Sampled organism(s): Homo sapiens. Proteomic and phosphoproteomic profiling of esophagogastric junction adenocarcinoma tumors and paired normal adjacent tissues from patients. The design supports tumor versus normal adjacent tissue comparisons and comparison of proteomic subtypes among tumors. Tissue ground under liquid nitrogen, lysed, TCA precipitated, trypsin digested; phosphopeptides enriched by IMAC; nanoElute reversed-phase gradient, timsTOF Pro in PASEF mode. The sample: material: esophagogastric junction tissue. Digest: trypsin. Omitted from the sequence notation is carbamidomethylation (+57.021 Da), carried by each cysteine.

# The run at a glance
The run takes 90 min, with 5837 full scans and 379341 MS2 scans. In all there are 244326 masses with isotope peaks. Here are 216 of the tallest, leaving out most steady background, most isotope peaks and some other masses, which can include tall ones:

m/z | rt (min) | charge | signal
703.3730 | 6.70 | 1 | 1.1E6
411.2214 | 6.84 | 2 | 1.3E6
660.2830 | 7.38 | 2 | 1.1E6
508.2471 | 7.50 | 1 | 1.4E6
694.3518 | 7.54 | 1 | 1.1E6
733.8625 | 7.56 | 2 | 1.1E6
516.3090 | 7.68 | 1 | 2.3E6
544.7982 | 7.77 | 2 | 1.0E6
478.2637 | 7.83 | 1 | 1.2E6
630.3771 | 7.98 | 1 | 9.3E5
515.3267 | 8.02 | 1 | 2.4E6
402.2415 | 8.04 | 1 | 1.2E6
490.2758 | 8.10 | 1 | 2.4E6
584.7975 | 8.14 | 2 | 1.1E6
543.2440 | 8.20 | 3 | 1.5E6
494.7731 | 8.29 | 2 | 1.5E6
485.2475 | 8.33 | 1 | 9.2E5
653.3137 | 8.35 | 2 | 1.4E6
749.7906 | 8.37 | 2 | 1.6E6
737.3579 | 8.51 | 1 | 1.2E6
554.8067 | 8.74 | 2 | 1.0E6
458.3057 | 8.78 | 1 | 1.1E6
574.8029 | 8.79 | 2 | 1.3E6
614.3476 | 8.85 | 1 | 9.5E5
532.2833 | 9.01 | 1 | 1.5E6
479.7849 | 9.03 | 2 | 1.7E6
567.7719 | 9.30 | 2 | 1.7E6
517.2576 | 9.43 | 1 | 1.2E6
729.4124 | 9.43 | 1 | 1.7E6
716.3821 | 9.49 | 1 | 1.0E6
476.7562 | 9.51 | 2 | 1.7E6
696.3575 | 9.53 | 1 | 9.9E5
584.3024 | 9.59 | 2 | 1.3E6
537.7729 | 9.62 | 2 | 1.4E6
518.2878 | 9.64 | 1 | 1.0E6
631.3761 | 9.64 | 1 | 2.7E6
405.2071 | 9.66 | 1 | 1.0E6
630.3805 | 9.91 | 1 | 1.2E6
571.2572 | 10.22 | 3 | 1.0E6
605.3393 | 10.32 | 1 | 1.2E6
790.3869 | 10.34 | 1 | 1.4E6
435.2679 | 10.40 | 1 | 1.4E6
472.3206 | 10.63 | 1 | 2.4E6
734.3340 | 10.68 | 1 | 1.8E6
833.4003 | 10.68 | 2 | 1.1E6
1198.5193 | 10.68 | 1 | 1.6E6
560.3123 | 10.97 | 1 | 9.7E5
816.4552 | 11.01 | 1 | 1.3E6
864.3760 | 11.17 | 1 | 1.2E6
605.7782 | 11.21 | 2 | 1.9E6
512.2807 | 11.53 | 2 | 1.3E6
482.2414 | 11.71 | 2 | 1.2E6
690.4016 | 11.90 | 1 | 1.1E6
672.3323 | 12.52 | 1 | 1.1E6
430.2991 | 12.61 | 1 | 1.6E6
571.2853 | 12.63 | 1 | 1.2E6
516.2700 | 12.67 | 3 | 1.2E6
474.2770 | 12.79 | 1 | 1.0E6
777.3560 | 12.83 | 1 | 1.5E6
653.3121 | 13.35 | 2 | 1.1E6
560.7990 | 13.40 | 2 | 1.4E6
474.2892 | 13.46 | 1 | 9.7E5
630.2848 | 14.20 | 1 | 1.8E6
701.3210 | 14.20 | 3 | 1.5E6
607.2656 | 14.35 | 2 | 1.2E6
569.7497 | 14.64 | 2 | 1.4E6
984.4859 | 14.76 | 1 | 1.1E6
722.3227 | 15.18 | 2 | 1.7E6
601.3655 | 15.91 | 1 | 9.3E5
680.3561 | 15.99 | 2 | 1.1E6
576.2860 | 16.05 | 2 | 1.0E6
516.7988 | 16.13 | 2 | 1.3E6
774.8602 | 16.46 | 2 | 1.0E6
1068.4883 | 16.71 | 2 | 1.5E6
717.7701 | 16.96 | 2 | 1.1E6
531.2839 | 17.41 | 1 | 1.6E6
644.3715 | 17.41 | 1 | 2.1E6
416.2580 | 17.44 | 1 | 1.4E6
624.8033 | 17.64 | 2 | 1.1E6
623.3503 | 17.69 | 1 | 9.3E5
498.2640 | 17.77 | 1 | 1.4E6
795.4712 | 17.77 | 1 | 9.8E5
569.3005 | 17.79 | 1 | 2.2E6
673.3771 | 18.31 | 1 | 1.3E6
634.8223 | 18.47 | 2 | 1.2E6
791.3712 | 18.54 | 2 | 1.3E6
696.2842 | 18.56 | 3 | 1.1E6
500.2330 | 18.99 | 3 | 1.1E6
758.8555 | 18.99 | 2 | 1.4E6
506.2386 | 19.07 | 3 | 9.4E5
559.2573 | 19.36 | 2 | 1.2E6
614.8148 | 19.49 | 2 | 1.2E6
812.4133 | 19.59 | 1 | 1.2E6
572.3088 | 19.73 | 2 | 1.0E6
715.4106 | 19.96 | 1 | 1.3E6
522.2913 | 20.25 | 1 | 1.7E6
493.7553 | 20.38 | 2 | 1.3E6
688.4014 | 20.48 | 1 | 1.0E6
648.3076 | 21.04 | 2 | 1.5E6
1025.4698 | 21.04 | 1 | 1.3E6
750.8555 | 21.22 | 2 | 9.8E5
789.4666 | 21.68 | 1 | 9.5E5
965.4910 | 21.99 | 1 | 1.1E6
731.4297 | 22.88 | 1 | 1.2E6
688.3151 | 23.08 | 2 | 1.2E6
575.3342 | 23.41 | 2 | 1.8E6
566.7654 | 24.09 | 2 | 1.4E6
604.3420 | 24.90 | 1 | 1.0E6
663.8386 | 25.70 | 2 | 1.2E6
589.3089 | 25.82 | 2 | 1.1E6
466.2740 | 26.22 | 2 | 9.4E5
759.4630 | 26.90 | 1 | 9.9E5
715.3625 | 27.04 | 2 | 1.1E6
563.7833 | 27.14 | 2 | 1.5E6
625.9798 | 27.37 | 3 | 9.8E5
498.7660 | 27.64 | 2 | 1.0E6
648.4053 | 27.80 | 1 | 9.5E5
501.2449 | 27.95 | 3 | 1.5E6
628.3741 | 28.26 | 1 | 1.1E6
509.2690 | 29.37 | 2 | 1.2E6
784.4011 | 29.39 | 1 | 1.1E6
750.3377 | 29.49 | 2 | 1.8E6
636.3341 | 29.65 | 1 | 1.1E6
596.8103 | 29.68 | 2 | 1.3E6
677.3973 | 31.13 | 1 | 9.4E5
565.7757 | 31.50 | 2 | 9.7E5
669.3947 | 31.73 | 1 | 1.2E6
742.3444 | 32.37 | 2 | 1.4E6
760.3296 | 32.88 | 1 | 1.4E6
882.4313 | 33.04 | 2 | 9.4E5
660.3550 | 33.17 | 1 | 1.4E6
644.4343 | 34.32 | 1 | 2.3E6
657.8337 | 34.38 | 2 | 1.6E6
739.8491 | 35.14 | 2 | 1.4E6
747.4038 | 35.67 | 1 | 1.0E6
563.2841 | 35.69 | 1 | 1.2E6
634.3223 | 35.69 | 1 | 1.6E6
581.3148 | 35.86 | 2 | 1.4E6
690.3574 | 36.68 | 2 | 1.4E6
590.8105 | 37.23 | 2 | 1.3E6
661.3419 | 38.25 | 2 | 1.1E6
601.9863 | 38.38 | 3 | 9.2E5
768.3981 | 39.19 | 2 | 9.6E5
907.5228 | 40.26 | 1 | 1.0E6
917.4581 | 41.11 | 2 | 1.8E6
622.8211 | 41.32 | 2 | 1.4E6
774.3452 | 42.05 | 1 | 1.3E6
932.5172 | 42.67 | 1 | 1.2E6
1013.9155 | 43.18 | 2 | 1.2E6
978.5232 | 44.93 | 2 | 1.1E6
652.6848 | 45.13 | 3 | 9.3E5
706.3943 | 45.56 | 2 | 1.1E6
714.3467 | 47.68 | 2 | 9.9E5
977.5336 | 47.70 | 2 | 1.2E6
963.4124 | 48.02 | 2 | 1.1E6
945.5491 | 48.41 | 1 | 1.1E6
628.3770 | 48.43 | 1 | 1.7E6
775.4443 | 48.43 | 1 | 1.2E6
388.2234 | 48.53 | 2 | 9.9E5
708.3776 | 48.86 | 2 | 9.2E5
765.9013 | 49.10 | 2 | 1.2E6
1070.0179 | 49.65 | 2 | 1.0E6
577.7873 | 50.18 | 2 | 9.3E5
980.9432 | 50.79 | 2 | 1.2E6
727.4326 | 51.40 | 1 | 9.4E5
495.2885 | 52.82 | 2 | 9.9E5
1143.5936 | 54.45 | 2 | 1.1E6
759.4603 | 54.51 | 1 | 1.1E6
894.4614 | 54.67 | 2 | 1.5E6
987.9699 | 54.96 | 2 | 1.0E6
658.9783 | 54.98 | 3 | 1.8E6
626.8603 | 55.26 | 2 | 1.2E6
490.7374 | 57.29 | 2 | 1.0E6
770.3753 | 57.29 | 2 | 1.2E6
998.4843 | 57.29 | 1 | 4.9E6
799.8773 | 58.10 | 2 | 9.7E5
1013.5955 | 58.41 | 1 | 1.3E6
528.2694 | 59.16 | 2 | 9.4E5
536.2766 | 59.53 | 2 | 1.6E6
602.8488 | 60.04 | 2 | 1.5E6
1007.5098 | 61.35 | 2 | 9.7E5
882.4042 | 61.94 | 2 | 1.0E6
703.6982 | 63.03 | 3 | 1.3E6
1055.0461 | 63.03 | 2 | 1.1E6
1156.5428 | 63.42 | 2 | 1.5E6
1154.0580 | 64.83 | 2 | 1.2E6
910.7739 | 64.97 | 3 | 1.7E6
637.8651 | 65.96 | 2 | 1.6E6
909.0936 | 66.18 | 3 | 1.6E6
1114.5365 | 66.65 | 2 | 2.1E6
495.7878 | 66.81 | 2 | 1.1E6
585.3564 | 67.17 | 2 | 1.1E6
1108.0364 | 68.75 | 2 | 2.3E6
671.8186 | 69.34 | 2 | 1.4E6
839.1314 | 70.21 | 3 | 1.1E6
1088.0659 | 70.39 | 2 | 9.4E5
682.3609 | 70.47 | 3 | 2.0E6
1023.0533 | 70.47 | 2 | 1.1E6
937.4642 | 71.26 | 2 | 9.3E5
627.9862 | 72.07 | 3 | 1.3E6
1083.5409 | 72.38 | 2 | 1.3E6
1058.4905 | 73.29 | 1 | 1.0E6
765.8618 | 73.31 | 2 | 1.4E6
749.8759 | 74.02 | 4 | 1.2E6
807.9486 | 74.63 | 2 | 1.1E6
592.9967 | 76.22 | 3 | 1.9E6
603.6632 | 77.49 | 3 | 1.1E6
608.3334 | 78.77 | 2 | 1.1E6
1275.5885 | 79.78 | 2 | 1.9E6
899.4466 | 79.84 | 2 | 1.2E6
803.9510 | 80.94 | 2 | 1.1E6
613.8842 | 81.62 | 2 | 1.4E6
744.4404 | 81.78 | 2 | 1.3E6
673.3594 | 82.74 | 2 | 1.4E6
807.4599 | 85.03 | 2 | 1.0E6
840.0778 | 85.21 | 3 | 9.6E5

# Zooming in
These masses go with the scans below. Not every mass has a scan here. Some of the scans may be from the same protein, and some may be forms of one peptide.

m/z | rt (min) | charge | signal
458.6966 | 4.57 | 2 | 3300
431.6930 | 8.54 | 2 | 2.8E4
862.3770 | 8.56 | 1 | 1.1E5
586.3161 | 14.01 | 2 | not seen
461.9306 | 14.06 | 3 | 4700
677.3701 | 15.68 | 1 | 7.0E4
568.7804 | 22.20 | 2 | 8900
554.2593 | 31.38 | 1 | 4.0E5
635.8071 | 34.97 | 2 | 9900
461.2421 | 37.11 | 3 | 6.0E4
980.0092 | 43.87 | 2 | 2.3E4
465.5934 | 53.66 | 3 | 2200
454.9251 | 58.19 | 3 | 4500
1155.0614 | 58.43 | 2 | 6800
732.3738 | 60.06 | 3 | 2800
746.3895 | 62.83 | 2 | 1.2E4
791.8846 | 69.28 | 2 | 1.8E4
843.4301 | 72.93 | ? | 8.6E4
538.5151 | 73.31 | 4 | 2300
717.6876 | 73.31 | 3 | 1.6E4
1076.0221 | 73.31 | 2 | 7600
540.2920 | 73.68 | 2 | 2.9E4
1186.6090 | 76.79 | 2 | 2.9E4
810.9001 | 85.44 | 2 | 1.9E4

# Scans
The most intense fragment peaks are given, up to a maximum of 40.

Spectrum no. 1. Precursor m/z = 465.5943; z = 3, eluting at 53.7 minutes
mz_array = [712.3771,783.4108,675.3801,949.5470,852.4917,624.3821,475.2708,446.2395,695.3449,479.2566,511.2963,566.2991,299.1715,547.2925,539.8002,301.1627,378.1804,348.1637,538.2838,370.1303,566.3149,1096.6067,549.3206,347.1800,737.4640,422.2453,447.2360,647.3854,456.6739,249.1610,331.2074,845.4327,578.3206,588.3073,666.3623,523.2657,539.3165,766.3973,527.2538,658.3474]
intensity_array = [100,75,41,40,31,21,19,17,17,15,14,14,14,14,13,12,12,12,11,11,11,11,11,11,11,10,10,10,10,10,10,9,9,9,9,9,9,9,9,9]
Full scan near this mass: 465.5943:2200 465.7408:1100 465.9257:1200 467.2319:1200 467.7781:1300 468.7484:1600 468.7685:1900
Match: LANFPDIIHVQK, firm, 99%
From: Sorting nexin-18 (SNX18, Q96RF0)
Ion assignments: 299.1715 is b3+ | 446.2395 is b4+ | 475.2708 is y8++ | 479.2566 is int(DIIH) | 511.2963 is y4+ | 539.8002 is y9-H2O++ | 624.3821 is y5+ | 675.3801 is int(PDIIHV) | 737.4640 is y6+ | 852.4917 is y7+ | 949.5470 is y8+ | 1096.6067 is y9+

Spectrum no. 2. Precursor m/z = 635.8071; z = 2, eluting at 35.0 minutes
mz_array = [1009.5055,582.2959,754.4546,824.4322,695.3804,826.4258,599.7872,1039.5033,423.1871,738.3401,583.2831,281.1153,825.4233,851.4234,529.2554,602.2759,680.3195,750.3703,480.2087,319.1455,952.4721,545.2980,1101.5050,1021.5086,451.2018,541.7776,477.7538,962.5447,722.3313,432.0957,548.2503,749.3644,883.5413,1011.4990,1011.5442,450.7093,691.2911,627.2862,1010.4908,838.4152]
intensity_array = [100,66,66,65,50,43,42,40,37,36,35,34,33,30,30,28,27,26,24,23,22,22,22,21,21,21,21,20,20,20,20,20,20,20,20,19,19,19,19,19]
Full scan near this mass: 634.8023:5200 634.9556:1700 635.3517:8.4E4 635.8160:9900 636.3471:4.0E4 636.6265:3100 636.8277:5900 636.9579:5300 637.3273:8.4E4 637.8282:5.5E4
Match: NFGQELAQVQH, firm, 99%
From: Thyroid receptor-interacting protein 11 (TRIP11, Q15643)
Ion assignments: 319.1455 is b3+ | 582.2959 is y5+ | 695.3804 is y6+ | 824.4322 is y7+ | 952.4721 is y8+ | 1009.5055 is y9+

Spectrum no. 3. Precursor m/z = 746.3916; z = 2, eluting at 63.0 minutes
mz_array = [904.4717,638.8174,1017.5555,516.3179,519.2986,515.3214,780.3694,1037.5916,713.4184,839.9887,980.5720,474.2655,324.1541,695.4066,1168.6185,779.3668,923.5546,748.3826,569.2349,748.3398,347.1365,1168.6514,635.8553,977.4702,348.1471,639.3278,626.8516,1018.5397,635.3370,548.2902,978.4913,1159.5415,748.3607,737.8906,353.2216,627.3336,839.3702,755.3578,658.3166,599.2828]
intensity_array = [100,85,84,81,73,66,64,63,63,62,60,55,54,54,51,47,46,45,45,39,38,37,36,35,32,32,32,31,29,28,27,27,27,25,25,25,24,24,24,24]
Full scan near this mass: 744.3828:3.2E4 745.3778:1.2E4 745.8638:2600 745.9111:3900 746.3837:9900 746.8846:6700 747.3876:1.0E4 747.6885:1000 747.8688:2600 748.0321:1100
Match: KLTATPTPLGGMTGF, firm, 99%
From: Splicing factor 3B subunit 1 (SF3B1, O75533)
Ion assignments: 324.1541 is y3+ | 347.1365 is int(GGMT) | 515.3214 is b5+ | 519.2986 is b11++ | 569.2349 is y6+ | 635.3370 is b13++ | 695.4066 is b7-H2O+ | 713.4184 is b7+ | 737.8906 is p-NH3++ | 779.3668 is y8+ | 923.5546 is b9+ | 977.4702 is y10+ | 980.5720 is b10+ | 1037.5916 is b11+ | 1168.6514 is b12+

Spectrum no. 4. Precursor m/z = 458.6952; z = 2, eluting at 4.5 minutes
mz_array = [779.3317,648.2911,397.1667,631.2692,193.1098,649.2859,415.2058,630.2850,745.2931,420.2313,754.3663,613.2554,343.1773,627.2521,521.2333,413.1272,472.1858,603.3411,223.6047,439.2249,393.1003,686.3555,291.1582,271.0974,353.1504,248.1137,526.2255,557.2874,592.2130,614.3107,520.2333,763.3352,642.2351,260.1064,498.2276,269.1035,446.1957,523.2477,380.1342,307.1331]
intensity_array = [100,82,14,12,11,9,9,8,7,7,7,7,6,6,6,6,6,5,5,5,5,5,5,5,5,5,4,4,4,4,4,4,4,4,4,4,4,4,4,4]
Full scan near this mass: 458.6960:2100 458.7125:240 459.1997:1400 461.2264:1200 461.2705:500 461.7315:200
Match: HMQTEDR, good, 95%
From: Splicing factor 3B subunit 1 (SF3B1, O75533)
Ion assignments: 260.1064 is int(MQ) | 269.1035 is b2+ | 380.1342 is b3-NH3+ | 397.1667 is b3+ | 520.2333 is y4+ | 627.2521 is b5+ | 630.2850 is y5-H2O+ | 631.2692 is y5-NH3+ | 648.2911 is y5+ | 779.3317 is y6+

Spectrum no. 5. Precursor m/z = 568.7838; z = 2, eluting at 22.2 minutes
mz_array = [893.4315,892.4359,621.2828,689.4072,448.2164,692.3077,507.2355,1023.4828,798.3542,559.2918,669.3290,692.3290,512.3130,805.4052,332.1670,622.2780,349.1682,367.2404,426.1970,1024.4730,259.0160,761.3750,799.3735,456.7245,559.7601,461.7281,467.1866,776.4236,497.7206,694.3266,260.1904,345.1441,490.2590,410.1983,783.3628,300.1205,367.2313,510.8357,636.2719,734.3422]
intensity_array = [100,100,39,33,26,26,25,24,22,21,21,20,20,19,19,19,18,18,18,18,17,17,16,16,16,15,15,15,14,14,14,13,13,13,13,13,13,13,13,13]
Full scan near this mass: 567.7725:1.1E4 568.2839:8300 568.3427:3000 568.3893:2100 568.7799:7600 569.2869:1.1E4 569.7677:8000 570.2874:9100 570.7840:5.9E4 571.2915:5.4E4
Match: LMSLANSSEGK, firm, 99%
From: Thyroid receptor-interacting protein 11 (TRIP11, Q15643)
Ion assignments: 332.1670 is b3+ | 507.2355 is y5+ | 621.2828 is y6+ | 692.3290 is y7+ | 805.4052 is y8+ | 892.4359 is y9+ | 893.4315 is y9+ iso1 | 1023.4828 is y10+

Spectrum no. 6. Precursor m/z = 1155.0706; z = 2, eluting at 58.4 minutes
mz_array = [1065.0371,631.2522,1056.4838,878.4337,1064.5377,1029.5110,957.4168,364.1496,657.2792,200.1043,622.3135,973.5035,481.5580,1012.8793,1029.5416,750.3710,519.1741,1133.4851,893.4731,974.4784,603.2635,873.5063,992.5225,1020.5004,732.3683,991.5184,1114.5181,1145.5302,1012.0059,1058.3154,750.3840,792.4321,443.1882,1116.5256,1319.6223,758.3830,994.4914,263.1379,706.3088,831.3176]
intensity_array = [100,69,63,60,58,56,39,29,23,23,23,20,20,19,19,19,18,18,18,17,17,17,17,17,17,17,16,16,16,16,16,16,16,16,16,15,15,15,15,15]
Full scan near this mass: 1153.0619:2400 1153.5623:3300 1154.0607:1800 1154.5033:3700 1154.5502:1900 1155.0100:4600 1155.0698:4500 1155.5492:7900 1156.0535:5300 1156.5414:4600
Match: ISSTSHTQDVVYLQQQLQAY, good, 90%
From: Thyroid receptor-interacting protein 11 (TRIP11, Q15643)
Ion assignments: 364.1496 is y3-NH3+ | 622.3135 is y5+ | 750.3840 is y6+ | 878.4337 is y7+ | 957.4168 is b9+ | 974.4784 is y8-NH3+ | 991.5184 is y8+ | 992.5225 is y8+ iso1 | 1020.5004 is b18-NH3++ | 1056.4838 is b10+ | 1064.5377 is b19++ | 1065.0371 is b19++ iso1

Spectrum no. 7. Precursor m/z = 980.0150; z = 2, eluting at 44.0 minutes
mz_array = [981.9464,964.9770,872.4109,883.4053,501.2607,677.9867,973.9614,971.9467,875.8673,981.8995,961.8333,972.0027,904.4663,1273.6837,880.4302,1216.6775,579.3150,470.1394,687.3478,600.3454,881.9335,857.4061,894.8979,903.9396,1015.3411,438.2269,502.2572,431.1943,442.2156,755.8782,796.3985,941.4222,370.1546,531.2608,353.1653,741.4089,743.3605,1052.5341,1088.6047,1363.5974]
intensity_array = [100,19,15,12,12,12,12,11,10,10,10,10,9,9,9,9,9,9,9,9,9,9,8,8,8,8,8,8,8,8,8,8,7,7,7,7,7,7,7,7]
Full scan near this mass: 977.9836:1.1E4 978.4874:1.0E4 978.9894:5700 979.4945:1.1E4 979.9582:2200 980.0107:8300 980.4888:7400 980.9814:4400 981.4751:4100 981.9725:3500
Match: QRDETALQLSVSQEQVK, tentative, 60% / GLEWRTGAISTARWAGAR, speculative, 15% / another sequence or form, speculative, 25%
More than one sequence is compatible with the scan.
From: Thyroid receptor-interacting protein 11 (TRIP11, Q15643), if the peptide is right
Ion assignments (best match): 796.3985 is b7-H2O+ | 904.4663 is y8+

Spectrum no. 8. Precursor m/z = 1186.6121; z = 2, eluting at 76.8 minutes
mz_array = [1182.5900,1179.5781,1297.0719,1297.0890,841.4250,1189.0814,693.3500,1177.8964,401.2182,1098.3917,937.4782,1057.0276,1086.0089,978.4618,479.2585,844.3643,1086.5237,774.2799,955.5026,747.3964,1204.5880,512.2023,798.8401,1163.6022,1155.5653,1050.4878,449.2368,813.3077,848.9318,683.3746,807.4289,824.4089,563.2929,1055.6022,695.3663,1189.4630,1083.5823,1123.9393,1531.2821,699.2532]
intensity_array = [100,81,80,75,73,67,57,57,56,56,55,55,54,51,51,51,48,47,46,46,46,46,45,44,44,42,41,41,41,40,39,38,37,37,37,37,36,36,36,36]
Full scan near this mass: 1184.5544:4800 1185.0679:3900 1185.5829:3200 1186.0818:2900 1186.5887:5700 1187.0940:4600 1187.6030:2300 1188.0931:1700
Match: IEELENLLQQGGSGVIETDLSK, tentative, 60% / another sequence or form, tentative, 40%
From: Thyroid receptor-interacting protein 11 (TRIP11, Q15643), if the peptide is right
Ion assignments: 563.2929 is y5+ | 824.4089 is b7-NH3+ | 841.4250 is b7+ | 937.4782 is b8-NH3+ | 1057.0276 is y20-NH3++

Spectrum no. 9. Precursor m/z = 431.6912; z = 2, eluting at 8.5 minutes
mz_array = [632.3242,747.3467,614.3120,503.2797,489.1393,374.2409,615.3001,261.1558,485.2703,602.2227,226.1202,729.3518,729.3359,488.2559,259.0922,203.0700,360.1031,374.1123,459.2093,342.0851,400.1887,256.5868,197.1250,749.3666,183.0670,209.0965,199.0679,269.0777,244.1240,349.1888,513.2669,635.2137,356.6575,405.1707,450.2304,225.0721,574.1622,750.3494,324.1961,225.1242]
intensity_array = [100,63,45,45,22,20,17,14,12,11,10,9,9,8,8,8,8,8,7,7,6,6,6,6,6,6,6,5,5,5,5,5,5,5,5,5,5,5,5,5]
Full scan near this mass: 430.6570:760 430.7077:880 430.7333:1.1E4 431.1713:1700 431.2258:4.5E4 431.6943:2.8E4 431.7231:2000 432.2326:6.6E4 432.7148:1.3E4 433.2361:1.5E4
Match: DDEEINK, firm, 99%
From: Ankyrin repeat domain-containing protein 12 (ANKRD12, Q6UB98)
Ion assignments: 203.0700 is a2+ | 259.0922 is int(EE) | 261.1558 is y2+ | 360.1031 is b3+ | 374.2409 is y3+ | 485.2703 is y4-H2O+ | 489.1393 is b4+ | 503.2797 is y4+ | 602.2227 is b5+ | 614.3120 is y5-H2O+ | 615.3001 is y5-NH3+ | 632.3242 is y5+ | 729.3359 is y6-H2O+ | 747.3467 is y6+

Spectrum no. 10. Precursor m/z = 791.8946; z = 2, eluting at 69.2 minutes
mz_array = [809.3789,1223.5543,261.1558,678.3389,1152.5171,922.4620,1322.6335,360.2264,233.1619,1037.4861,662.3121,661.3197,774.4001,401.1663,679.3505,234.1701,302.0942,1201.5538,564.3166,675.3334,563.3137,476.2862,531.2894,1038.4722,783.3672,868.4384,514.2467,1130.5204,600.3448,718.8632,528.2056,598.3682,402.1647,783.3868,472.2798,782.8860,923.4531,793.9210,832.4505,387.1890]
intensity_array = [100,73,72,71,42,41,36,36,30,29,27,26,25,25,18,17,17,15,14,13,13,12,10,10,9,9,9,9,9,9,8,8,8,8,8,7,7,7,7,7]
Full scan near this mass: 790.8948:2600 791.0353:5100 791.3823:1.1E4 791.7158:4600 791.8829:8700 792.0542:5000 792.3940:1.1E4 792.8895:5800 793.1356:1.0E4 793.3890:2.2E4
Match: FLVADDIMDSSLTR, firm, 99%
From: Farnesyl pyrophosphate synthase (FDPS, P14324)
Ion assignments: 233.1619 is a2+ | 261.1558 is b2+ | 360.2264 is b3+ | 401.1663 is int(VADD) | 476.2862 is y4+ | 563.3137 is y5+ | 661.3197 is b6+ | 678.3389 is y6+ | 774.4001 is b7+ | 782.8860 is p-H2O++ | 783.3868 is p-H2O++ iso1 | 809.3789 is y7+ | 922.4620 is y8+ | 1037.4861 is y9+ | 1152.5171 is y10+ | 1223.5543 is y11+ | 1322.6335 is y12+

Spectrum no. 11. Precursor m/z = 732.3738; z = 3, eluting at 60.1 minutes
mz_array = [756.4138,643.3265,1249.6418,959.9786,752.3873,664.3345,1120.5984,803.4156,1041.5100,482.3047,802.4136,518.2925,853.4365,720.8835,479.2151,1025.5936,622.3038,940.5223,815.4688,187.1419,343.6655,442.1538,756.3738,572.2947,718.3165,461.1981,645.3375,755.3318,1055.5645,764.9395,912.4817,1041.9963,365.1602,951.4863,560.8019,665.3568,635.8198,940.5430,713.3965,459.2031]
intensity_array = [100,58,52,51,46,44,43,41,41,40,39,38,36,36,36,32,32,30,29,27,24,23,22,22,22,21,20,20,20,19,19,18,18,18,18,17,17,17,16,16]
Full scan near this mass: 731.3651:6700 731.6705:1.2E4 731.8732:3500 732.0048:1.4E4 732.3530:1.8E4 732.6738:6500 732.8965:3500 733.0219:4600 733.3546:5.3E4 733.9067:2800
Match: IYN(deam)SIYIGSQDALIAHYPR, good, 95%
From: Splicing factor 3B subunit 1 (SF3B1, O75533)
Ion assignments: 461.1981 is b4-H2O+ | 479.2151 is b4+ | 572.2947 is y4+ | 635.8198 is y11++ | 643.3265 is y5+ | 664.3345 is y12++ | 720.8835 is y13++ | 756.4138 is y6+ | 802.4136 is y14++ | 940.5430 is y8+ | 951.4863 is y17-NH3++ | 959.9786 is y17++ | 1041.5100 is y18++ | 1055.5645 is y9+

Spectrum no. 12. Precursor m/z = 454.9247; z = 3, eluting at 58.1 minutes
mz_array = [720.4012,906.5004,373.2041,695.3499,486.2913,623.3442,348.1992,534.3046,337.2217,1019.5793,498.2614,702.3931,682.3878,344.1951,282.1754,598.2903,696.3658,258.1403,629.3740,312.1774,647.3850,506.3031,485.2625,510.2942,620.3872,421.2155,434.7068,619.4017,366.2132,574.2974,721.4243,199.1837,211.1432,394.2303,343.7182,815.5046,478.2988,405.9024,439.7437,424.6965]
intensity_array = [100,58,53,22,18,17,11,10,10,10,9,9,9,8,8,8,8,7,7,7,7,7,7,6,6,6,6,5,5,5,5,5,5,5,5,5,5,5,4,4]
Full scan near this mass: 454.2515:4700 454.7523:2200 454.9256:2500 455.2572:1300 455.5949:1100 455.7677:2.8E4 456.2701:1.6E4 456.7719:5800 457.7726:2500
Match: FPVISVPHLPEK, firm, 99%
From: Sorting nexin-18 (SNX18, Q96RF0)
Ion assignments: 211.1432 is int(LP) | 258.1403 is y2-H2O+ | 312.1774 is y5++ | 344.1951 is b3+ | 348.1992 is int(PHL) | 373.2041 is y3+ | 405.9024 is y11+++ | 421.2155 is int(SVPH) | 486.2913 is y4+ | 510.2942 is y9++ | 574.2974 is int(PHLPE) | 623.3442 is y5+ | 702.3931 is y6-H2O+ | 720.4012 is y6+ | 906.5004 is y8+ | 1019.5793 is y9+

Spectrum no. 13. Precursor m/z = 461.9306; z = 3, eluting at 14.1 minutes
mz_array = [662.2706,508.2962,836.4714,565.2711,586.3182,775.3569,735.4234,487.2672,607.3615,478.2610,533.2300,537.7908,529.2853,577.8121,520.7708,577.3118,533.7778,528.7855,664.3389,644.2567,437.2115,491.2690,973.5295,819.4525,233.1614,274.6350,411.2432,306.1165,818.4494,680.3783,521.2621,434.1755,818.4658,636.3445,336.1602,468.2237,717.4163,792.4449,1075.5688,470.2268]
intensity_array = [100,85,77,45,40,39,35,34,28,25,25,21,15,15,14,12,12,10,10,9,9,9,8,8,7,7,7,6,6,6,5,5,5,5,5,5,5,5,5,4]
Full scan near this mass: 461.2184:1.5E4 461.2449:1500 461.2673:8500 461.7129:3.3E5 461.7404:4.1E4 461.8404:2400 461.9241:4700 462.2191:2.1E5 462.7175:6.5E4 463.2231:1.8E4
Match: LVPTHTQVPVHR, firm, 99%
From: Sorting nexin-18 (SNX18, Q96RF0)
Ion assignments: 411.2432 is y3+ | 437.2115 is int(PTHT) | 478.2610 is y8-H2O++ | 487.2672 is y8++ | 491.2690 is y4-NH3+ | 508.2962 is y4+ | 528.7855 is y9-H2O++ | 529.2853 is y9-NH3++ | 537.7908 is y9++ | 565.2711 is int(PTHTQ) | 577.3118 is y10-H2O++ | 577.8121 is y10-NH3++ | 586.3182 is y10++ | 607.3615 is y5+ | 664.3389 is int(PTHTQV) | 735.4234 is y6+ | 818.4658 is y7-H2O+ | 819.4525 is y7-NH3+ | 836.4714 is y7+ | 973.5295 is b9+

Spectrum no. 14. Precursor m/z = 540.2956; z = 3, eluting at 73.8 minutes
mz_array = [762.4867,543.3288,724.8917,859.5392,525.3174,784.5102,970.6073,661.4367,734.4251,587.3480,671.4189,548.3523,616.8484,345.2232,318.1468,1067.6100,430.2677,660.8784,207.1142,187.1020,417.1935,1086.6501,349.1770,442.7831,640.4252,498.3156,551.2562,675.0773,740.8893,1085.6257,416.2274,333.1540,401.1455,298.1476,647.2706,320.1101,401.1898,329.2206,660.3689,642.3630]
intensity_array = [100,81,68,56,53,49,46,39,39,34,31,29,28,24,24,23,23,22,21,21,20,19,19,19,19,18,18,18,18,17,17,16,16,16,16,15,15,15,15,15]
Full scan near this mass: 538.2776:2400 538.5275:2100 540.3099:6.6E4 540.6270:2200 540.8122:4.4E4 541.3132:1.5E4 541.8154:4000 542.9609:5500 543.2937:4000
Match: GIESFDSVLKPLWK, firm, 99%
From: Splicing factor 3B subunit 1 (SF3B1, O75533)
Ion assignments: 525.3174 is y4-H2O+ | 543.3288 is y4+ | 616.8484 is y10++ | 660.3689 is y11++ | 671.4189 is y5+ | 724.8917 is y12++ | 784.5102 is y6+ | 970.6073 is y8+ | 1067.6100 is y9-H2O+ | 1085.6257 is y9+

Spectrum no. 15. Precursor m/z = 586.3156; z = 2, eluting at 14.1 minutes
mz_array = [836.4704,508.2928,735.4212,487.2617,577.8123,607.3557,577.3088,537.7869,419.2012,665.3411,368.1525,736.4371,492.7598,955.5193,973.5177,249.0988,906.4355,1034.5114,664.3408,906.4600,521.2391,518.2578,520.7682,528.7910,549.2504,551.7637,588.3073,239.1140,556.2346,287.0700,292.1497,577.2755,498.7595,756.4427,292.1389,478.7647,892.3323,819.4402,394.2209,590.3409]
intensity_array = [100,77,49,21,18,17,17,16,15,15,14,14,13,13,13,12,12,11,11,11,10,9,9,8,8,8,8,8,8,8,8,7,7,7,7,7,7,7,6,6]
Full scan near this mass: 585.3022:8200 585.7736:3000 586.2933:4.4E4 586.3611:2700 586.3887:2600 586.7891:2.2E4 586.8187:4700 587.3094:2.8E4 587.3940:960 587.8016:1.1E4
Compared with scan 13, this peptide measures about 212.15 Da lighter. Recurring here: that scan's y4+, y5+, y6+, y7+, y8++ and y9++.
Match: PTHTQVPVHR, firm, 99%
From: Sorting nexin-18 (SNX18, Q96RF0)
Ion assignments: 394.2209 is y3-NH3+ | 419.2012 is b4-H2O+ | 478.7647 is y8-NH3++ | 487.2617 is y8++ | 508.2928 is y4+ | 528.7910 is y9-H2O++ | 537.7869 is y9++ | 577.3088 is p-H2O++ | 577.8123 is p-NH3++ | 590.3409 is y5-NH3+ | 607.3557 is y5+ | 664.3408 is b6+ | 735.4212 is y6+ | 819.4402 is y7-NH3+ | 836.4704 is y7+ | 955.5193 is y8-H2O+ | 973.5177 is y8+

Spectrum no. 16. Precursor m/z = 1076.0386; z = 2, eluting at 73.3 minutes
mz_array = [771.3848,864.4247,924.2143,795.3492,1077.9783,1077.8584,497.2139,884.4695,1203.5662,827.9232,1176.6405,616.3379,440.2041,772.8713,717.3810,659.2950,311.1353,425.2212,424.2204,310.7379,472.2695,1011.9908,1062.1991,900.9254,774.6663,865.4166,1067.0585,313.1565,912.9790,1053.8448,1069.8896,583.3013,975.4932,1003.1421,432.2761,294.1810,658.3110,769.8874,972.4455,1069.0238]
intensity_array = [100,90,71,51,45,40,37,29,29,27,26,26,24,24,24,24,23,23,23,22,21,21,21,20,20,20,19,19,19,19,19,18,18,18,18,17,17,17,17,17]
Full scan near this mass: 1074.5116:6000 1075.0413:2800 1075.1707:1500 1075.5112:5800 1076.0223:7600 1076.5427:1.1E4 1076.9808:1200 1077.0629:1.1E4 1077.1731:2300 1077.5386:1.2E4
Match: YFLWPLQHGTLHFCGFK, firm, 99%
From: Ribosyldihydronicotinamide dehydrogenase [quinone] (NQO2, P16083)
Ion assignments: 294.1810 is y2+ | 311.1353 is b2+ | 424.2204 is b3+ | 658.3110 is y5+ | 771.3848 is y13++ | 795.3492 is y6+ | 864.4247 is y14++ | 900.9254 is b14++ | 1203.5662 is y10+

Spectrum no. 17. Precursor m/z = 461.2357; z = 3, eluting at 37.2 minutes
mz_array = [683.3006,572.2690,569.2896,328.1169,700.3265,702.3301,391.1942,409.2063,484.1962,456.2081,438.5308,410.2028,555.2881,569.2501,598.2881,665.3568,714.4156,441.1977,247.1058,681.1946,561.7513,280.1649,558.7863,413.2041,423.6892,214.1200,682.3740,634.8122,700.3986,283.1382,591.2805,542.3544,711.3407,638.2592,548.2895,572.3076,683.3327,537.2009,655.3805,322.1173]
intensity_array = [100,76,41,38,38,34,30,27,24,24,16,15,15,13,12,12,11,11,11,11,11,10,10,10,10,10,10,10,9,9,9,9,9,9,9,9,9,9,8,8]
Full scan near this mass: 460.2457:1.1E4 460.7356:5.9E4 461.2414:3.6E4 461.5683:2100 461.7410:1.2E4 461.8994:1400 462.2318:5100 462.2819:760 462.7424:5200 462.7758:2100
Match: LKPDDIQYFDK, firm, 99%
From: Splicing factor 3B subunit 1 (SF3B1, O75533)
Ion assignments: 391.1942 is y3-H2O+ | 409.2063 is y3+ | 441.1977 is int(PDDI) | 456.2081 is y7-NH3++ | 561.7513 is y9-H2O++ | 569.2501 is int(PDDIQ) | 569.2896 is b5+ | 572.2690 is y4+ | 634.8122 is y10++ | 682.3740 is b6+ | 683.3006 is y5-NH3+ | 700.3265 is y5+

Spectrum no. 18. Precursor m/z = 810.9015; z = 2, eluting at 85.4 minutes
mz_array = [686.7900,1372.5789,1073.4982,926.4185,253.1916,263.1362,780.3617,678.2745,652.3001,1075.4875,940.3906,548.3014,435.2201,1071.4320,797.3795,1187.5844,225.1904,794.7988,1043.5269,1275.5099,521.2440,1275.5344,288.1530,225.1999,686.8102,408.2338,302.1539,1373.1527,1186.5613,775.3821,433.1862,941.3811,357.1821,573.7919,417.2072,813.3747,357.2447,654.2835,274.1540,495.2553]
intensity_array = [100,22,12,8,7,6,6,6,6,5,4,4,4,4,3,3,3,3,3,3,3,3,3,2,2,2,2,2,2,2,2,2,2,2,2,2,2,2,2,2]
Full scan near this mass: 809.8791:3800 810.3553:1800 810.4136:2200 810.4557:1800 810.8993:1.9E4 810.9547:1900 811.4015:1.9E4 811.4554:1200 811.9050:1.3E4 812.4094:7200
Match: SLSFLFEYIGEMGK, good, 90%
From: Splicing factor 3B subunit 1 (SF3B1, O75533)
Ion assignments: 288.1530 is b3+ | 417.2072 is b4-H2O+ | 435.2201 is b4+ | 521.2440 is y5+ | 548.3014 is b5+ | 780.3617 is y7-NH3+ | 797.3795 is y7+ | 926.4185 is y8+ | 1073.4982 is y9+ | 1186.5613 is y10+

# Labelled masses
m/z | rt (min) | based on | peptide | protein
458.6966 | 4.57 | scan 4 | HMQTEDR | SF3B1
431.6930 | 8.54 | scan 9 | DDEEINK | ANKRD12
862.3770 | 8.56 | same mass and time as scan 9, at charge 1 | DDEEINK | ANKRD12
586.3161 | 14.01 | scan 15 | PTHTQVPVHR | SNX18
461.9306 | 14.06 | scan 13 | LVPTHTQVPVHR | SNX18
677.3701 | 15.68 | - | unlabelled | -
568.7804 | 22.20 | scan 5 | LMSLANSSEGK | TRIP11
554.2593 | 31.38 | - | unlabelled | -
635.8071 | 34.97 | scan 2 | NFGQELAQVQH | TRIP11
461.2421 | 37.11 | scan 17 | LKPDDIQYFDK | SF3B1
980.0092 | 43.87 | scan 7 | QRDETALQLSVSQEQVK (uncertain) | TRIP11, if the peptide is right
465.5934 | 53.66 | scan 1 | LANFPDIIHVQK | SNX18
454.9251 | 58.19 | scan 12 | FPVISVPHLPEK | SNX18
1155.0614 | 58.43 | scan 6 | ISSTSHTQDVVYLQQQLQAY | TRIP11
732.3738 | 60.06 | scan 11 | IYN(deam)SIYIGSQDALIAHYPR | SF3B1
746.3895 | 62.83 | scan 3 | KLTATPTPLGGMTGF | SF3B1
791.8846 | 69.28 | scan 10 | FLVADDIMDSSLTR | FDPS
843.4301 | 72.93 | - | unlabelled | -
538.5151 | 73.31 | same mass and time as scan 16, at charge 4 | YFLWPLQHGTLHFCGFK | NQO2
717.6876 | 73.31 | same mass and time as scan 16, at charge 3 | YFLWPLQHGTLHFCGFK | NQO2
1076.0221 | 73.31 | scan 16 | YFLWPLQHGTLHFCGFK | NQO2
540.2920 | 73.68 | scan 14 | GIESFDSVLKPLWK | SF3B1
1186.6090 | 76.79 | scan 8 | IEELENLLQQGGSGVIETDLSK (uncertain) | TRIP11, if the peptide is right
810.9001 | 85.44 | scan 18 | SLSFLFEYIGEMGK | SF3B1

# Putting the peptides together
- Scans 1, 12, 13 and 15: 4 peptides of Sorting nexin-18 (SNX18, Q96RF0). These scans cover residues 300-311, 327-338 and 529-540 of its 628 residues.
- Scans 2, 5 and 6: 3 peptides of Thyroid receptor-interacting protein 11 (TRIP11, Q15643). These scans cover residues 1075-1094, 1283-1293 and 1768-1778 of its 1979 residues. Scans 7 and 8 may belong here too.
- Scans 3, 4, 11, 14, 17 and 18: 6 peptides of Splicing factor 3B subunit 1 (SF3B1, O75533). These scans cover residues 430-451, 467-477, 720-733, 1150-1163 and 1268-1286 of its 1304 residues.